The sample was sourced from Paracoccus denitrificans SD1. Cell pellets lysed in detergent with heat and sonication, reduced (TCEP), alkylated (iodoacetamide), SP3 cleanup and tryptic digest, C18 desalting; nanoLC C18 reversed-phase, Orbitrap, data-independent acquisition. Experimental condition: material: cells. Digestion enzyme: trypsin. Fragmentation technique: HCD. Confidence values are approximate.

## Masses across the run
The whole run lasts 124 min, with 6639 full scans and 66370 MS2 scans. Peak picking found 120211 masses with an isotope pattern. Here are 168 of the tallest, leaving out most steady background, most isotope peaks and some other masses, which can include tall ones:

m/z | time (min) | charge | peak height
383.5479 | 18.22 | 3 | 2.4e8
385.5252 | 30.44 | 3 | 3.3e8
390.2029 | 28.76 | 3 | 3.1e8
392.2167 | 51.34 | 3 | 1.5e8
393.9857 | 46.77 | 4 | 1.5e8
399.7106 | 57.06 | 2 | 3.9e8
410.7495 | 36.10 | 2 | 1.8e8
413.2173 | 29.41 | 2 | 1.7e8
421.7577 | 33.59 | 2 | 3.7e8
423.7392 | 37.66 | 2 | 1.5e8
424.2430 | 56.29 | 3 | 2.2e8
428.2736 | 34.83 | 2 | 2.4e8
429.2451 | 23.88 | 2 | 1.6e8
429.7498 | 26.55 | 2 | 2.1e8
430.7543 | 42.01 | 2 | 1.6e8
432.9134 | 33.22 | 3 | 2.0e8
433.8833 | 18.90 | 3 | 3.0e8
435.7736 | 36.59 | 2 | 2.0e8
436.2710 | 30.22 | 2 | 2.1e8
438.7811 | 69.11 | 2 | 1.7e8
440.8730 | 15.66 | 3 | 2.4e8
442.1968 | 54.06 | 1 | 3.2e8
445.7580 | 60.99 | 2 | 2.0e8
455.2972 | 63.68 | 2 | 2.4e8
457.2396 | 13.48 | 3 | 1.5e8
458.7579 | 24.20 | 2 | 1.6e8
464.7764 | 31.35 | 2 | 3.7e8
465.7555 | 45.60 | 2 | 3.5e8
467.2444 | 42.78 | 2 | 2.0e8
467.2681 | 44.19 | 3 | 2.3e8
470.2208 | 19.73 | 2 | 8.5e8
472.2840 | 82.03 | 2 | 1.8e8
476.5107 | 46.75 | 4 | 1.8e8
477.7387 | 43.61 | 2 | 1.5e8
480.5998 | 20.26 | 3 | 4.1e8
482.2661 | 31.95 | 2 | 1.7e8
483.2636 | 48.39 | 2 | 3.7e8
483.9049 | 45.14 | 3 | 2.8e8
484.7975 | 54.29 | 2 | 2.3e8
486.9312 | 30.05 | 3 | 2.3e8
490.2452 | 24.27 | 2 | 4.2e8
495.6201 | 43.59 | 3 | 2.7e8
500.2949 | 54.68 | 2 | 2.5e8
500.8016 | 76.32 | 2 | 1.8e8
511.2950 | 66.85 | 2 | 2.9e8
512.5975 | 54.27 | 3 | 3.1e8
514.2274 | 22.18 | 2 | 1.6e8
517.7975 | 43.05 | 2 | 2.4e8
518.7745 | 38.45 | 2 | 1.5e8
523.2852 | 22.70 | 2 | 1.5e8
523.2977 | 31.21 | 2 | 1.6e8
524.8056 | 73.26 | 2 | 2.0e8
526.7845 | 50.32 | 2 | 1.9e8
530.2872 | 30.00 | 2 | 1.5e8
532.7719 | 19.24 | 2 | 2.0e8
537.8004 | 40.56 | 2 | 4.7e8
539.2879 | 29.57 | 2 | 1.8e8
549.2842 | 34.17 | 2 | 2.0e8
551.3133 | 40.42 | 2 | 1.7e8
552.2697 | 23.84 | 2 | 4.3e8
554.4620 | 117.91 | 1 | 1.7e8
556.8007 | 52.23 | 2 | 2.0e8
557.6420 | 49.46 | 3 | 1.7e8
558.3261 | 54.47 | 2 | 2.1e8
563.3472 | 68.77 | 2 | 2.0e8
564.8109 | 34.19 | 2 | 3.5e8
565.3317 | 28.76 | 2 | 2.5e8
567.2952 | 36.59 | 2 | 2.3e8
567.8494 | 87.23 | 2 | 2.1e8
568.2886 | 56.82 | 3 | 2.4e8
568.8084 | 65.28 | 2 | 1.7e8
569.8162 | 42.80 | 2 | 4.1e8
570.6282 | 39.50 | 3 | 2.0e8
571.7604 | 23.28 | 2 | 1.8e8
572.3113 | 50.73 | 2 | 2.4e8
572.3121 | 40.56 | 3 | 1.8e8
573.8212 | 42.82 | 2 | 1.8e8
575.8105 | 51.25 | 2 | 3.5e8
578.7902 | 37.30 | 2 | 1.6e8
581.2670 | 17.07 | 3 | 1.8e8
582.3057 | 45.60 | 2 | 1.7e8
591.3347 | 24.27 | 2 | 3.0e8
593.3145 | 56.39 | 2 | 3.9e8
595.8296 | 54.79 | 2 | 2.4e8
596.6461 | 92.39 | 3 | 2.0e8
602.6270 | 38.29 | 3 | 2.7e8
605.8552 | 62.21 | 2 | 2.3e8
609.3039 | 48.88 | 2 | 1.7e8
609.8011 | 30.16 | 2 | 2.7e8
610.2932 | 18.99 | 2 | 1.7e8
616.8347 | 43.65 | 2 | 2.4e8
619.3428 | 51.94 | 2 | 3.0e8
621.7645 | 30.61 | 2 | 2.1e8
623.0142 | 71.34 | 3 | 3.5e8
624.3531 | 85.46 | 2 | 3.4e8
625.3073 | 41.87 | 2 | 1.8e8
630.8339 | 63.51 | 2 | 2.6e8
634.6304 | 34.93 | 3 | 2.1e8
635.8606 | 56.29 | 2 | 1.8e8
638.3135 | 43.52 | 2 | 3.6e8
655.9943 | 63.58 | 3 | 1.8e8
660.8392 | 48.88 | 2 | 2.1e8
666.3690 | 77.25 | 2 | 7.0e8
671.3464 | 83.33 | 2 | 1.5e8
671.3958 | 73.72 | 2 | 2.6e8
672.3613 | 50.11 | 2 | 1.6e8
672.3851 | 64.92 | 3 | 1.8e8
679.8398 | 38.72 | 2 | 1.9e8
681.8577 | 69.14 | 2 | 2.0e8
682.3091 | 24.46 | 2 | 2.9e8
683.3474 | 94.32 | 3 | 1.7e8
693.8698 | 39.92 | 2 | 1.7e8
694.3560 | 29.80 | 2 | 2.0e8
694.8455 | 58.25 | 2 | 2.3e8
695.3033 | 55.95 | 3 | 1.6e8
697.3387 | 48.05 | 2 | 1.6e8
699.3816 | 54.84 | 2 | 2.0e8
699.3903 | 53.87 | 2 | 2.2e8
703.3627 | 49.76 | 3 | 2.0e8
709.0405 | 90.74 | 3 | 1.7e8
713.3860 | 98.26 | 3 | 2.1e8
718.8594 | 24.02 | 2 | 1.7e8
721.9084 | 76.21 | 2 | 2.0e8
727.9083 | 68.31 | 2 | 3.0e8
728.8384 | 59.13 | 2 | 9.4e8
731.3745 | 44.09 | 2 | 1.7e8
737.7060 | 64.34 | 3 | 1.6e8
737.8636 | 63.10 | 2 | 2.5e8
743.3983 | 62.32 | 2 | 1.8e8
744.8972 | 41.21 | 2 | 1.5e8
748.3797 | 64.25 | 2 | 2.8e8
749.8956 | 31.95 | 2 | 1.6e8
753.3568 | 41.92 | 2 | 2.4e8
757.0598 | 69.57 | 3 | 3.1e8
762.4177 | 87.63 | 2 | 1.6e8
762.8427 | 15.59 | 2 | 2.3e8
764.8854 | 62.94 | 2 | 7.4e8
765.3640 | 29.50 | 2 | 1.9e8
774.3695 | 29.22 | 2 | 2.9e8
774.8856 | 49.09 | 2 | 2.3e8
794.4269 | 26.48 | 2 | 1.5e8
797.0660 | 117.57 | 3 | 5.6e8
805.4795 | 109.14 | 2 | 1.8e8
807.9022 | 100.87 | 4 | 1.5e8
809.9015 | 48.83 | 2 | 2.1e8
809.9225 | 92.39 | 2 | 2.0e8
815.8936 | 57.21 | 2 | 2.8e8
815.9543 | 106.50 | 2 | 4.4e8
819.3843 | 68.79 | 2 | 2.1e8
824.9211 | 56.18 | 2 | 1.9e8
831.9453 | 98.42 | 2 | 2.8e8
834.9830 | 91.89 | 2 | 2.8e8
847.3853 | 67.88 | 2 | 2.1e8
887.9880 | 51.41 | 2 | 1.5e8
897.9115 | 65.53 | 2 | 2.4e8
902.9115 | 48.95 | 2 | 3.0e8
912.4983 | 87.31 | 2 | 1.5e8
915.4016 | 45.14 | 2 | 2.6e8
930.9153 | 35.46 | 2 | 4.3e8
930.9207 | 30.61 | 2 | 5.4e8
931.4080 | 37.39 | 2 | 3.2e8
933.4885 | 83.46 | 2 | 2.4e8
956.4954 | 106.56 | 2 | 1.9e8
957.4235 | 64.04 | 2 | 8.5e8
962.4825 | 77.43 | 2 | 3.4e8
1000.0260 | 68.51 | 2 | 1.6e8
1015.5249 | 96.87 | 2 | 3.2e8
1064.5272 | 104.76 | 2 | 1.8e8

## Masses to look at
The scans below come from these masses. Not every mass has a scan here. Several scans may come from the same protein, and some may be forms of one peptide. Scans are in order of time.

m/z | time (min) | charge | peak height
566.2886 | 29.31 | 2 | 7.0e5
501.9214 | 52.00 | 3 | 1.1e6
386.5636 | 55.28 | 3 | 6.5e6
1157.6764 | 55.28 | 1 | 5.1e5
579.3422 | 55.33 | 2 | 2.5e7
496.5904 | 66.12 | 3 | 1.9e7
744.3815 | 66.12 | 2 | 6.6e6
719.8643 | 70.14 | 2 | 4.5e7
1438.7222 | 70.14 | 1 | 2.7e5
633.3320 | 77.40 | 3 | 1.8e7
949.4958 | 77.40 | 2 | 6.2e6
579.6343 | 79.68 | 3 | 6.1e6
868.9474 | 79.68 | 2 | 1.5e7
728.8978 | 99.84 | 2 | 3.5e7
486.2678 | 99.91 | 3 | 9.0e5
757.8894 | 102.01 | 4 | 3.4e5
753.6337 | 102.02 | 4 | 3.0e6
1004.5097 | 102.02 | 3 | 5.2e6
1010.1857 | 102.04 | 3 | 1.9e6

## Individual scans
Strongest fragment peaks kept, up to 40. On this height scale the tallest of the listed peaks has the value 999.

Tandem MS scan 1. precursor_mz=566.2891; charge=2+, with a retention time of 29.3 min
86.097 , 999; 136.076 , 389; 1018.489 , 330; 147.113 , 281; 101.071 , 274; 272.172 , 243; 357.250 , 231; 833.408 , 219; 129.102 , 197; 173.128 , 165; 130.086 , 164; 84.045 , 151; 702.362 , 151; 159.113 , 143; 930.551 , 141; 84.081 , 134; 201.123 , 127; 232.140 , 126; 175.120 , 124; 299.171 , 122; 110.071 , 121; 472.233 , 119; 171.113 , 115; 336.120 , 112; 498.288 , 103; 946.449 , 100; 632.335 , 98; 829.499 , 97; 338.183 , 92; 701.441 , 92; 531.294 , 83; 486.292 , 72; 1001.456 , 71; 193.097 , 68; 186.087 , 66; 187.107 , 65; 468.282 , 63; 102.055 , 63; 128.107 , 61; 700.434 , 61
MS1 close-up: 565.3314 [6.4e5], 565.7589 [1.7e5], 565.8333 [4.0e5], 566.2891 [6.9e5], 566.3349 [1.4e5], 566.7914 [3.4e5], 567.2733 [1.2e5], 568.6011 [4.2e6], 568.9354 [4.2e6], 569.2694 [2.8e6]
Peak labels: imm. E-H2O 84.045; imm. K-NH3 84.081; imm. L/I 86.097; imm. Q 101.071; imm. E 102.055; y1-H2O 129.102; y1-NH3 130.086; y1 147.113; b2 171.113; internal-GQ 186.087; b3 299.171; y3 357.250; y4-H2O 468.282; y8-H2O^2 472.233; y4 486.292; y6 702.362; y7 833.408; y9-NH3 1001.456; y9 1018.489
Plausible peptides:
* IGQMTDEPIK (99%)
From: D-3-phosphoglycerate dehydrogenase (Pden_0814, A1B082)

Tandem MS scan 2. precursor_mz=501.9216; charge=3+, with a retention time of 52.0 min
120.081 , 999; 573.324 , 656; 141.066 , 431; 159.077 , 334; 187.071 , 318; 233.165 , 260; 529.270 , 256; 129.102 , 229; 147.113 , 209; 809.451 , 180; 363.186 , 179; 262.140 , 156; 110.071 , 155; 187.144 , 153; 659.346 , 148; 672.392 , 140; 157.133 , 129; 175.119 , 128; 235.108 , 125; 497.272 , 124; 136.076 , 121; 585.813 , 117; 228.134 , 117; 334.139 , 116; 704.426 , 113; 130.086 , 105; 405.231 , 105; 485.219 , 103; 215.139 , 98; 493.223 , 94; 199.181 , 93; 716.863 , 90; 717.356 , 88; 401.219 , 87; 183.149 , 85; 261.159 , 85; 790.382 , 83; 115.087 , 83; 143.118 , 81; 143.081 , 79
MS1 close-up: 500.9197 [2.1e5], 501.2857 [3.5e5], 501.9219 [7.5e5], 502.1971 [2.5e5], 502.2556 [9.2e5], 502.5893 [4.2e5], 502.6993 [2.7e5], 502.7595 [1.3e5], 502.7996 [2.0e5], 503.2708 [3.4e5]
Peak labels: imm. H 110.071; imm. F 120.081; y1-H2O 129.102; y1-NH3 130.086; y1 147.113; a2 159.077; b2 187.071; internal-IT-CO 187.144; internal-IT 215.139; internal-FI-CO 233.165; internal-FI 261.159; y2 262.140; b3 334.139; y3 363.186; y7^2 405.231; internal-TM[+15.9949]HV 485.219; y9-CH4SO^2 497.272; y9^2 529.270; y5 573.324; y10^2 585.813; y11^2 659.346; y6 672.392; y12^2 716.863; y7 809.451
Plausible peptides:
* ADFITM[+15.9949]HVPLTDK (99%)
From: D-3-phosphoglycerate dehydrogenase (Pden_0814, A1B082)

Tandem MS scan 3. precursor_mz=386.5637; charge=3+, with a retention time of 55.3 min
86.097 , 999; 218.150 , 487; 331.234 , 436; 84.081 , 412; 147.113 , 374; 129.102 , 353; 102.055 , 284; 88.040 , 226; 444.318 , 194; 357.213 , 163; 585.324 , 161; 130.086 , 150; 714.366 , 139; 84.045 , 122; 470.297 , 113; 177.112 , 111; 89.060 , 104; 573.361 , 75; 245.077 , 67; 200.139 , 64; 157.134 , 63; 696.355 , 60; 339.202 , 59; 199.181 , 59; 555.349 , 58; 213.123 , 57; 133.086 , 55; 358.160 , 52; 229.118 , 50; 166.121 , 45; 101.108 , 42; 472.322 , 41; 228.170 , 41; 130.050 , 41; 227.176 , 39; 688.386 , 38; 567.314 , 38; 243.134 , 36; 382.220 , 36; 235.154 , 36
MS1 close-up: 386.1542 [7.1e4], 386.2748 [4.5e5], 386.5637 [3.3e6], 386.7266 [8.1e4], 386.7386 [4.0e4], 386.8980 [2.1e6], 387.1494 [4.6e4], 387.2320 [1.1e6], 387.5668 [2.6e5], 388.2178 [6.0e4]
Peak labels: imm. E-H2O 84.045; imm. K-NH3 84.081; imm. L/I 86.097; imm. D 88.040; a1 101.108; imm. E 102.055; y1-H2O 129.102; y1-NH3 130.086; y1 147.113; y3^2 166.121; internal-LL-CO 199.181; y2-H2O 200.139; y2 218.150; internal-LL 227.176; b2 228.170; internal-VE 229.118; internal-EL 243.134; internal-DE 245.077; y3 331.234; b3-H2O 339.202; b3 357.213; internal-ELD 358.160; y4 444.318; b4 470.297; y5-H2O 555.349; b5-H2O 567.314; y5 573.361; b5 585.324; y6 688.386; b6-H2O 696.355; b6 714.366
Plausible peptides:
* KVELDELLAK (99%)
From: D-3-phosphoglycerate dehydrogenase (Pden_0814, A1B082)

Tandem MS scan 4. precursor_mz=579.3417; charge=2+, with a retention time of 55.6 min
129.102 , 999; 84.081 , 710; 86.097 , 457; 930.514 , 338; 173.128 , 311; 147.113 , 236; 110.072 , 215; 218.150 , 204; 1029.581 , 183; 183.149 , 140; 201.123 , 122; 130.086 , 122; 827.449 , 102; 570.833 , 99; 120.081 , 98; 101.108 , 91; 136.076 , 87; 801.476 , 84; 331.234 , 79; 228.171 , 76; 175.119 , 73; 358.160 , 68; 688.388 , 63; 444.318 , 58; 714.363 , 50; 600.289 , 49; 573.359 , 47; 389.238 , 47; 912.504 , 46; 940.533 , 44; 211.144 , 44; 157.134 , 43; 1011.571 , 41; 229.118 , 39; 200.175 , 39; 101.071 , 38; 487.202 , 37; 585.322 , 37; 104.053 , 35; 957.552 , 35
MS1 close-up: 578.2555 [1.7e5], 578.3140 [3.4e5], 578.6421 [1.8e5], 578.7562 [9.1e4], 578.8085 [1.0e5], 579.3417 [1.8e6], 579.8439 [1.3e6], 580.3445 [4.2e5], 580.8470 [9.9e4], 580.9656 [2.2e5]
Same neutral mass as scan 3, at another charge and at about the same time. Shared peaks include that scan's b5, b6, y1, y2, y3, y4, y5 and y6.
Peak labels: imm. K-NH3 84.081; imm. L/I 86.097; a1 101.108; y1-H2O 129.102; y1-NH3 130.086; y1 147.113; a2 200.175; y2-NH3 201.123; b2-NH3 211.144; y2 218.150; b2 228.171; internal-VE 229.118; y3 331.234; internal-ELD 358.160; y4 444.318; internal-ELDE 487.202; prec-NH3^2 570.833; y5 573.359; b5 585.322; y6 688.388; b6 714.363; y7 801.476; b7 827.449; y8-H2O 912.504; y8 930.514; b8 940.533; b9 1011.571; y9 1029.581
Plausible peptides:
* KVELDELLAK (99%)
From: D-3-phosphoglycerate dehydrogenase (Pden_0814, A1B082)

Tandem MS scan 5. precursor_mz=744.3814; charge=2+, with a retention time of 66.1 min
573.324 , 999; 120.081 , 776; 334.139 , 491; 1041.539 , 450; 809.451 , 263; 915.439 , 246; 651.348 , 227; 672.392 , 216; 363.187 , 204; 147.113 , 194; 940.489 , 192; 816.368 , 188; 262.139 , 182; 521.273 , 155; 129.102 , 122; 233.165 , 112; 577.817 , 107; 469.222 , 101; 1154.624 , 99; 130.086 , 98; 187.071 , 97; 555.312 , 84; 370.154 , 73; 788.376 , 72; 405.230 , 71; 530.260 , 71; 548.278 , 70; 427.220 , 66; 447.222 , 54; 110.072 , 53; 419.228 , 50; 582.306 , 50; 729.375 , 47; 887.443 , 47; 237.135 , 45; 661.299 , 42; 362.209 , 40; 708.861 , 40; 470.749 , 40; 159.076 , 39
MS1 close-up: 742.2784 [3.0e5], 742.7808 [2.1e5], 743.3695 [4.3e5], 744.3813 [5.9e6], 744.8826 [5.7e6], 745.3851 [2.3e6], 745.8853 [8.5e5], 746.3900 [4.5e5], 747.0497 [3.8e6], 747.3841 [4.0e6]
Relative to scan 2, this peptide measures about 15.99 Da lighter. Shared peaks include that scan's b3, y1, y2, y3, y5, y6, y7 and y7^2. Moved by the same mass, divided by the ion's charge: that scan's y9^2 to 521.273, y10^2 to 577.817, y11^2 to 651.348, y12^2 to 708.861.
Peak labels: imm. H 110.072; imm. F 120.081; y1-H2O 129.102; y1-NH3 130.086; y1 147.113; a2 159.076; b2 187.071; internal-HV 237.135; y2 262.139; b3 334.139; internal-FIT 362.209; y3 363.187; internal-TMH 370.154; y7^2 405.230; a4 419.228; internal-PLTD 427.220; b4 447.222; internal-TMHV 469.222; y8^2 470.749; y9^2 521.273; b5-H2O 530.260; y5-H2O 555.312; y5 573.324; y10^2 577.817; y11^2 651.348; b6-H2O 661.299; y6 672.392; y12^2 708.861; a7 788.376; y7 809.451; b7 816.368; a8 887.443; b8 915.439; y8 940.489; y9 1041.539; y10 1154.624
Plausible peptides:
* ADFITMHVPLTDK (99%)
From: D-3-phosphoglycerate dehydrogenase (Pden_0814, A1B082)

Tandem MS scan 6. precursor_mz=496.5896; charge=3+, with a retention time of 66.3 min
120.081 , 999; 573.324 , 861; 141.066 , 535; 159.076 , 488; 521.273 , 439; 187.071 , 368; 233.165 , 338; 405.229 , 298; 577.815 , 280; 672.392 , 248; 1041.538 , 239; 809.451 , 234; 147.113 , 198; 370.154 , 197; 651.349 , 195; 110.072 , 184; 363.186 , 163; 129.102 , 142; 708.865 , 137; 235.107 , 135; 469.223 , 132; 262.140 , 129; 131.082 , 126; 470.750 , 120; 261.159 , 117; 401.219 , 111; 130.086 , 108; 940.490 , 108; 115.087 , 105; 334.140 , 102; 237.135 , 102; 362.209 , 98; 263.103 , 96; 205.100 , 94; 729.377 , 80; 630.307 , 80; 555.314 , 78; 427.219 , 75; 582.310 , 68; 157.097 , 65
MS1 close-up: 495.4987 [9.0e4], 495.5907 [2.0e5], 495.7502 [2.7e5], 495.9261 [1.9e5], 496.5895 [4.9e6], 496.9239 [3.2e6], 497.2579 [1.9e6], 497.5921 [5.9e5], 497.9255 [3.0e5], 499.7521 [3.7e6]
The same neutral mass as scan 5, in a different charge state and at about the same time. The peaks in common include scan 5's y7^2, y8, y8^2, y9, y9^2, y10^2, y11^2 and y12^2.
Peak labels: imm. H 110.072; imm. F 120.081; y1-H2O 129.102; y1-NH3 130.086; y1 147.113; a2 159.076; b2 187.071; internal-FI-CO 233.165; internal-DF-CO 235.107; internal-HV 237.135; internal-FI 261.159; y2 262.140; internal-DF 263.103; b3 334.140; internal-FIT 362.209; y3 363.186; internal-TMH 370.154; y7^2 405.229; internal-PLTD 427.219; internal-TMHV 469.223; y8^2 470.750; y9^2 521.273; y5-H2O 555.314; y5 573.324; y10^2 577.815; y11^2 651.349; y6 672.392; y12^2 708.865; y7 809.451; y8 940.490; y9 1041.538
Plausible peptides:
* ADFITMHVPLTDK (99%)
From: D-3-phosphoglycerate dehydrogenase (Pden_0814, A1B082)

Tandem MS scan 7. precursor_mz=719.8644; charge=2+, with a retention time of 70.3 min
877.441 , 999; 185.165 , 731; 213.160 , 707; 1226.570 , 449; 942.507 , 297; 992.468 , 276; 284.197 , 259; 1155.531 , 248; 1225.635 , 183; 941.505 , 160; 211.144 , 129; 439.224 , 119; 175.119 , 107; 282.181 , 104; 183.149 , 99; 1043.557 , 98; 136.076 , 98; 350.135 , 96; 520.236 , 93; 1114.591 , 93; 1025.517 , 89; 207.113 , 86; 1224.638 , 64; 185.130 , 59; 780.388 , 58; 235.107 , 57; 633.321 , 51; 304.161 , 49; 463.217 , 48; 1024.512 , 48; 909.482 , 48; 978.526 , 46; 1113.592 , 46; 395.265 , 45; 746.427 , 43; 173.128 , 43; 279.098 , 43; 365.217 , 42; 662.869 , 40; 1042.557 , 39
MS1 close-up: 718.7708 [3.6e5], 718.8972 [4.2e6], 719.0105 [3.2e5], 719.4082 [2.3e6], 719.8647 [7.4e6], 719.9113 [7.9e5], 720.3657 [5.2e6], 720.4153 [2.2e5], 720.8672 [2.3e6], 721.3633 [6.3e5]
Peak labels: imm. Y 136.076; y1 175.119; internal-LA 185.130; a2 185.165; internal-AY-CO 207.113; b2 213.160; internal-AY 235.107; internal-YD 279.098; b3 284.197; y2 304.161; internal-AYD 350.135; y7^2 439.224; internal-LAYD 463.217; y4 520.236; y5 633.321; y6 780.388; y7 877.441; y8 992.468; y9 1155.531; y10 1226.570
Plausible peptides:
* VLAYDPFLSEER (99%)
From: D-3-phosphoglycerate dehydrogenase (Pden_0814, A1B082)
Another precursor seems to contribute: LPLATPAELDAAVR [z=2] - b2 211.144; b4 395.265; y9 941.505; y10 1042.557; y11 1113.592

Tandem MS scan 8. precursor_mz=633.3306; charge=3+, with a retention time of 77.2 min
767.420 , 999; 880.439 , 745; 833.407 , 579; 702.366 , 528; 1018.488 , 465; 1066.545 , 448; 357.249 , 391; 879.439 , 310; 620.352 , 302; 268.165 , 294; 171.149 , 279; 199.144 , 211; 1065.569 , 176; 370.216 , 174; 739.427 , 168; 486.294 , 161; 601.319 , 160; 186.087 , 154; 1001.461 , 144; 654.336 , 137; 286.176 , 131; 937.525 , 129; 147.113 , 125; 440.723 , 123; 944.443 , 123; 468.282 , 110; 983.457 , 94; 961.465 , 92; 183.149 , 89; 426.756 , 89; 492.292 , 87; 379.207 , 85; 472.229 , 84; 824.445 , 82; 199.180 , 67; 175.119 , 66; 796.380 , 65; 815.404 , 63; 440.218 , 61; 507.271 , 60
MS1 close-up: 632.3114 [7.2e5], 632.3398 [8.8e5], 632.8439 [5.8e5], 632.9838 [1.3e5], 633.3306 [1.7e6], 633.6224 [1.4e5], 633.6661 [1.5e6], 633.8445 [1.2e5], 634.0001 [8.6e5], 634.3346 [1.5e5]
Against scan 1, the neutral mass is about 766.41 Da heavier. Shared peaks include scan 1's y1, y3, y4, y6, y7 and y9. Moved by the same mass: scan 1's b2 to 937.525 (b10 here).
Peak labels: y1 147.113; internal-GQ 186.087; y3 357.249; b4 379.207; y4-H2O 468.282; y8-H2O^2 472.229; y4 486.294; b5 492.292; y5 601.319; b7 620.352; y6 702.366; a8 739.427; b8 767.420; y7-H2O 815.404; y7 833.407; b10 937.525; y8-NH3 944.443; y8 961.465; y9-NH3 1001.461; y9 1018.488
Plausible peptides:
* LAGHLGAFIGQMTDEPIK (99%)
From: D-3-phosphoglycerate dehydrogenase (Pden_0814, A1B082)

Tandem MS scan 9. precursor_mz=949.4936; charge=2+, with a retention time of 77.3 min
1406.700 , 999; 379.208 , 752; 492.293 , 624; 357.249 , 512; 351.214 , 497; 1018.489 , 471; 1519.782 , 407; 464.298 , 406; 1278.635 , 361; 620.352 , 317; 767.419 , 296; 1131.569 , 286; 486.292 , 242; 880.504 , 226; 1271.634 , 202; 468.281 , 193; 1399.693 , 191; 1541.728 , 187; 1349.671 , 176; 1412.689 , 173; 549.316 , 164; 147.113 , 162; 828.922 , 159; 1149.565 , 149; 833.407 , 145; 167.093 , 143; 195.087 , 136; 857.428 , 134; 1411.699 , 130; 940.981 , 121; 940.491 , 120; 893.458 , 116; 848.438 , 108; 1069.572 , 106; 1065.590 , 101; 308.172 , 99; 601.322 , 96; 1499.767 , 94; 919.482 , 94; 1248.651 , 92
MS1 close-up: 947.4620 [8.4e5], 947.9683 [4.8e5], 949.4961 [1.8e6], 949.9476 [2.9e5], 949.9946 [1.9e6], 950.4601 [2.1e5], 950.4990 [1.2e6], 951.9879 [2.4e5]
The same neutral mass as scan 8, at another charge and at about the same time. The peaks in common include that scan's b7, b8, y1, y3, y4, y5, y7 and y9.
Peak labels: y1 147.113; internal-GH-CO 167.093; internal-GH 195.087; internal-GHL 308.172; a4 351.214; y3 357.249; b4 379.208; a5 464.298; y4-H2O 468.281; y4 486.292; b5 492.293; b6 549.316; y5 601.322; b7 620.352; b8 767.419; y15^2 828.922; y7 833.407; y16-H2O^2 848.438; y16^2 857.428; b9 880.504; prec-H2O^2 940.491; prec-NH3^2 940.981; y9 1018.489; b11 1065.590; y10 1131.569; y11 1278.635; y12 1349.671; y13 1406.700; b14 1412.689; y14 1519.782; b15 1541.728
Plausible peptides:
* LAGHLGAFIGQMTDEPIK (99%)
From: D-3-phosphoglycerate dehydrogenase (Pden_0814, A1B082)

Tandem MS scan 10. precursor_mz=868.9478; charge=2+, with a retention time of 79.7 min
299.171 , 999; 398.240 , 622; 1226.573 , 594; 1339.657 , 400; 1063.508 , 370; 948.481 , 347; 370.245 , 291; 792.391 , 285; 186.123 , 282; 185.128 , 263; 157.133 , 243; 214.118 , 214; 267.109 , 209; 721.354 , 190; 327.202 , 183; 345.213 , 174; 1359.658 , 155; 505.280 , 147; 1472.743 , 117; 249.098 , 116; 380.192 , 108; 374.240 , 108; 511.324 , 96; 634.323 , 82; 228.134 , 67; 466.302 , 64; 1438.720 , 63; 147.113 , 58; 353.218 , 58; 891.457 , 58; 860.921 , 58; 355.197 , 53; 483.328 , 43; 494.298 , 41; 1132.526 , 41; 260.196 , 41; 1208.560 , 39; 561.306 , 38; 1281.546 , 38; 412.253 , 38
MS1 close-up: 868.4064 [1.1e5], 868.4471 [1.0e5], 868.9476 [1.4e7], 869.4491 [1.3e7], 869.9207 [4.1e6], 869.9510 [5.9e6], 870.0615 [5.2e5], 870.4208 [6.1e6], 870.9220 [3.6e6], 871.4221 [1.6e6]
Peak labels: y1 147.113; a2 157.133; b2 185.128; internal-NV-CO 186.123; internal-NV 214.118; internal-IN 228.134; y2 260.196; b3 299.171; internal-INV 327.202; a4 370.245; y3 374.240; b4 398.240; a5 483.328; b5-NH3 494.298; y4 505.280; b5 511.324; y5 634.323; y6 721.354; y7 792.391; y8 891.457; y9 948.481; y10 1063.508; y11-H2O 1208.560; y11 1226.573; y12 1339.657; y13 1438.720
Plausible peptides:
* AINVLYDGVASEMNLK (99%)
From: D-3-phosphoglycerate dehydrogenase (Pden_0814, A1B082)

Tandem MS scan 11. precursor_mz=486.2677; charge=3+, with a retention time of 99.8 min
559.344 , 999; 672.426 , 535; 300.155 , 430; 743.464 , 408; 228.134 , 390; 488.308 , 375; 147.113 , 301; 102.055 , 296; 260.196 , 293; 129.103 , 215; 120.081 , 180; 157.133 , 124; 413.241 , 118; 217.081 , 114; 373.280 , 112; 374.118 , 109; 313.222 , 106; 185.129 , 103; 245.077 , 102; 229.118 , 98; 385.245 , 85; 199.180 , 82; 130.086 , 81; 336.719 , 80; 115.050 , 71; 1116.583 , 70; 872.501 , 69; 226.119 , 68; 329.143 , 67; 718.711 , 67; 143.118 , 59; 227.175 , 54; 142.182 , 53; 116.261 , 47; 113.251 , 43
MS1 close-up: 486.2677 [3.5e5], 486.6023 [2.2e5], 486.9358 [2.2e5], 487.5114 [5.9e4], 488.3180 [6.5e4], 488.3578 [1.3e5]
Peak labels: imm. E 102.055; b2 115.050; y1-H2O 129.103; y1-NH3 130.086; y1 147.113; internal-AL-CO 157.133; internal-AL 185.129; internal-LI-CO 199.180; internal-DE-CO 217.081; internal-LI 227.175; b3 228.134; internal-ID 229.118; internal-DE 245.077; y2 260.196; internal-LAD 300.155; y6^2 336.719; y3 373.280; internal-DEE 374.118; internal-LADL 413.241; y4 488.308; y5 559.344; y6 672.426; y7 743.464; y8 872.501; y10 1116.583
Plausible peptides:
* GGLIDEEALADLLK (99%)
From: D-3-phosphoglycerate dehydrogenase (Pden_0814, A1B082)

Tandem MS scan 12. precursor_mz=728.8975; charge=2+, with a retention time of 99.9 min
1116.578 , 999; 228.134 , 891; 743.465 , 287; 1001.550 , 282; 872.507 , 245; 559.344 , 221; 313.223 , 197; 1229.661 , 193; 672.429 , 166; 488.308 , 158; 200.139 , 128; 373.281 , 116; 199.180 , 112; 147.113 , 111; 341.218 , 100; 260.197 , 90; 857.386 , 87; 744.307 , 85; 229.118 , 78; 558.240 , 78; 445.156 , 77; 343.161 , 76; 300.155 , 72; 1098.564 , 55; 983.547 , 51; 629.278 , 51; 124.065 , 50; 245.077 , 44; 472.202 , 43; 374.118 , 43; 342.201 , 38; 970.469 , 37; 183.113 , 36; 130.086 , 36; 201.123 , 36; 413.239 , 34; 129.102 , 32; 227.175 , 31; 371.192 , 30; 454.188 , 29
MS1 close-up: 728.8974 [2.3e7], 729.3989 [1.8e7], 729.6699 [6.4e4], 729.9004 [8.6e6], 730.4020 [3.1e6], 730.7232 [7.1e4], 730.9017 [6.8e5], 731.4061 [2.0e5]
The same neutral mass as scan 11, in a different charge state and at about the same time. Recurring here: scan 11's y2, y3, y4, y5, y6, y7, y8 and y10.
Peak labels: y1-H2O 129.102; y1-NH3 130.086; y1 147.113; internal-LI-CO 199.180; a3 200.139; internal-ID-CO 201.123; internal-LI 227.175; b3 228.134; internal-ID 229.118; internal-DE 245.077; y2 260.197; internal-LAD 300.155; a4 313.223; b4 341.218; internal-LID 342.201; internal-ALAD 371.192; y3 373.281; internal-DEE 374.118; internal-LADL 413.239; internal-DEEA 445.156; y4 488.308; y5 559.344; y6 672.429; y7 743.465; y8 872.507; y9-H2O 983.547; y9 1001.550; y10-H2O 1098.564; y10 1116.578; y11 1229.661
Plausible peptides:
* GGLIDEEALADLLK (99%)
From: D-3-phosphoglycerate dehydrogenase (Pden_0814, A1B082)

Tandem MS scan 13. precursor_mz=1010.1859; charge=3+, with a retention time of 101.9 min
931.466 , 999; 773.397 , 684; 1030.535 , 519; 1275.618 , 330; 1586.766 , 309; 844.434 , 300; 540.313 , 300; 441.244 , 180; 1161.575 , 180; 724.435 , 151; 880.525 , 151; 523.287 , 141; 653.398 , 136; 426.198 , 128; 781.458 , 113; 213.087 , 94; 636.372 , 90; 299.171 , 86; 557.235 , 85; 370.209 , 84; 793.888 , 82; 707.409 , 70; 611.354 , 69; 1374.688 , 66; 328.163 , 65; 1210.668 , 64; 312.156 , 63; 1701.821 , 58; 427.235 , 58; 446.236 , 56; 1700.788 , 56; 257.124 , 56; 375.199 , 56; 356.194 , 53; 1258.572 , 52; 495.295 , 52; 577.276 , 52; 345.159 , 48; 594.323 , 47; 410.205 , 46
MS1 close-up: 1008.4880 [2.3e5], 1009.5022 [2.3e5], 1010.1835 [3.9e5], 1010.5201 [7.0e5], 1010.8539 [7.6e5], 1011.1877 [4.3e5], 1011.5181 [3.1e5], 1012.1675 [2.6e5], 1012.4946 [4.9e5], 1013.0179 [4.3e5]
Peak labels: internal-PD 213.087; internal-NAA 257.124; b3 299.171; internal-PDV 312.156; internal-VNM 345.159; internal-NAAV 356.194; b4 370.209; y3 375.199; internal-NPDV 426.198; b5 441.244; y4 446.236; b6-NH3 523.287; b6 540.313; internal-PDVNM 557.235; y5 577.276; b7-NH3 636.372; b7 653.398; b8-NH3 707.409; b8 724.435; y7 773.397; b9 781.458; y15^2 793.888; y8 844.434; b10 880.525; y9 931.466; y10 1030.535; y11 1161.575; y12 1275.618; y13 1374.688; y15 1586.766
Plausible peptides:
* ALNAAVIAGVM[+15.9949]QATNPDVNMVSAPVMAAER with an M+1 precursor (85%)
From: D-3-phosphoglycerate dehydrogenase (Pden_0814, A1B082)

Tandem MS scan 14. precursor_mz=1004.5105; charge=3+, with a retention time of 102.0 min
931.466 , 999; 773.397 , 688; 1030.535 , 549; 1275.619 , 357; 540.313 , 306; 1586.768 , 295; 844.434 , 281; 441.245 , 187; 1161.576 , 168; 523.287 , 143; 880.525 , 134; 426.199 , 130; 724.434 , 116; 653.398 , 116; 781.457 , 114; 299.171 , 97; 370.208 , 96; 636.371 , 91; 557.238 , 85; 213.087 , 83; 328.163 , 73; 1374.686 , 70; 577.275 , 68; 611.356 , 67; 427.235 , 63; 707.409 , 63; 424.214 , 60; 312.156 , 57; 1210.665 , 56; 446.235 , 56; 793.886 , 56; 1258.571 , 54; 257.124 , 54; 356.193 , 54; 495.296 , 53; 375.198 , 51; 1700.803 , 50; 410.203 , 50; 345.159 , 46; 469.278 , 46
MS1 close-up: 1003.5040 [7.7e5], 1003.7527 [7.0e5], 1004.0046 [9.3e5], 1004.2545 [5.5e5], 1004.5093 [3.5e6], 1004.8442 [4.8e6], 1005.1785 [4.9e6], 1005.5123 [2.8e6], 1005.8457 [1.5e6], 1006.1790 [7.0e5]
Peak labels: internal-PD 213.087; internal-NAA 257.124; b3 299.171; internal-PDV 312.156; internal-VNM 345.159; internal-NAAV 356.193; b4 370.208; y3 375.198; internal-NPDV 426.199; b5 441.245; y4 446.235; b6-NH3 523.287; b6 540.313; internal-PDVNM 557.238; y5 577.275; b7-NH3 636.371; b7 653.398; b8-NH3 707.409; b8 724.434; y7 773.397; b9 781.457; y15^2 793.886; y8 844.434; b10 880.525; y9 931.466; y10 1030.535; y11 1161.576; b13 1210.665; y12 1275.619; y13 1374.686; y15 1586.768; y16 1700.803
Plausible peptides:
* ALNAAVIAGVMQATNPDVNMVSAPVMAAER (99%)
From: D-3-phosphoglycerate dehydrogenase (Pden_0814, A1B082)

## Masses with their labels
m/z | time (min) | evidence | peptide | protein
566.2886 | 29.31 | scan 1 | IGQMTDEPIK | D-3-phosphoglycerate dehydrogenase (A1B082)
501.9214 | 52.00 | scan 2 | ADFITM[+15.9949]HVPLTDK | D-3-phosphoglycerate dehydrogenase (A1B082)
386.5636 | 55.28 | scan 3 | KVELDELLAK | D-3-phosphoglycerate dehydrogenase (A1B082)
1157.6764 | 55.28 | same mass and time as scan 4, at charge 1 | KVELDELLAK | D-3-phosphoglycerate dehydrogenase (A1B082)
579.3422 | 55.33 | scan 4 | KVELDELLAK | D-3-phosphoglycerate dehydrogenase (A1B082)
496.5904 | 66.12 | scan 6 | ADFITMHVPLTDK | D-3-phosphoglycerate dehydrogenase (A1B082)
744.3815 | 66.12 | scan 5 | ADFITMHVPLTDK | D-3-phosphoglycerate dehydrogenase (A1B082)
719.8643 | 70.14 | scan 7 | VLAYDPFLSEER | D-3-phosphoglycerate dehydrogenase (A1B082)
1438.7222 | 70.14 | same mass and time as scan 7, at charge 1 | VLAYDPFLSEER | D-3-phosphoglycerate dehydrogenase (A1B082)
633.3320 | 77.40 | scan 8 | LAGHLGAFIGQMTDEPIK | D-3-phosphoglycerate dehydrogenase (A1B082)
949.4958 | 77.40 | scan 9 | LAGHLGAFIGQMTDEPIK | D-3-phosphoglycerate dehydrogenase (A1B082)
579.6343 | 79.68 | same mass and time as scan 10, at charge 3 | AINVLYDGVASEMNLK | D-3-phosphoglycerate dehydrogenase (A1B082)
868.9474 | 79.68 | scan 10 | AINVLYDGVASEMNLK | D-3-phosphoglycerate dehydrogenase (A1B082)
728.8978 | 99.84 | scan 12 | GGLIDEEALADLLK | D-3-phosphoglycerate dehydrogenase (A1B082)
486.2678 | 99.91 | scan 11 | GGLIDEEALADLLK | D-3-phosphoglycerate dehydrogenase (A1B082)
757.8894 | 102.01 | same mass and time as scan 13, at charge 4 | ALNAAVIAGVM[+15.9949]QATNPDVNMVSAPVMAAER with an M+1 precursor | D-3-phosphoglycerate dehydrogenase (A1B082)
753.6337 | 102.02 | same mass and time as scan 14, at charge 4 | ALNAAVIAGVMQATNPDVNMVSAPVMAAER | D-3-phosphoglycerate dehydrogenase (A1B082)
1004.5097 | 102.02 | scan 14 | ALNAAVIAGVMQATNPDVNMVSAPVMAAER | D-3-phosphoglycerate dehydrogenase (A1B082)
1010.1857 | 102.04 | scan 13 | ALNAAVIAGVM[+15.9949]QATNPDVNMVSAPVMAAER with an M+1 precursor | D-3-phosphoglycerate dehydrogenase (A1B082)

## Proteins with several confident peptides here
- Scans 1, 2, 3, 4, 5, 6, 7, 8, 9, 10, 11, 12, 13 and 14: 8 peptides of D-3-phosphoglycerate dehydrogenase (Pden_0814, A1B082). These scans cover residues 168-179, 187-209, 234-247 and 332-395 of its 529 residues.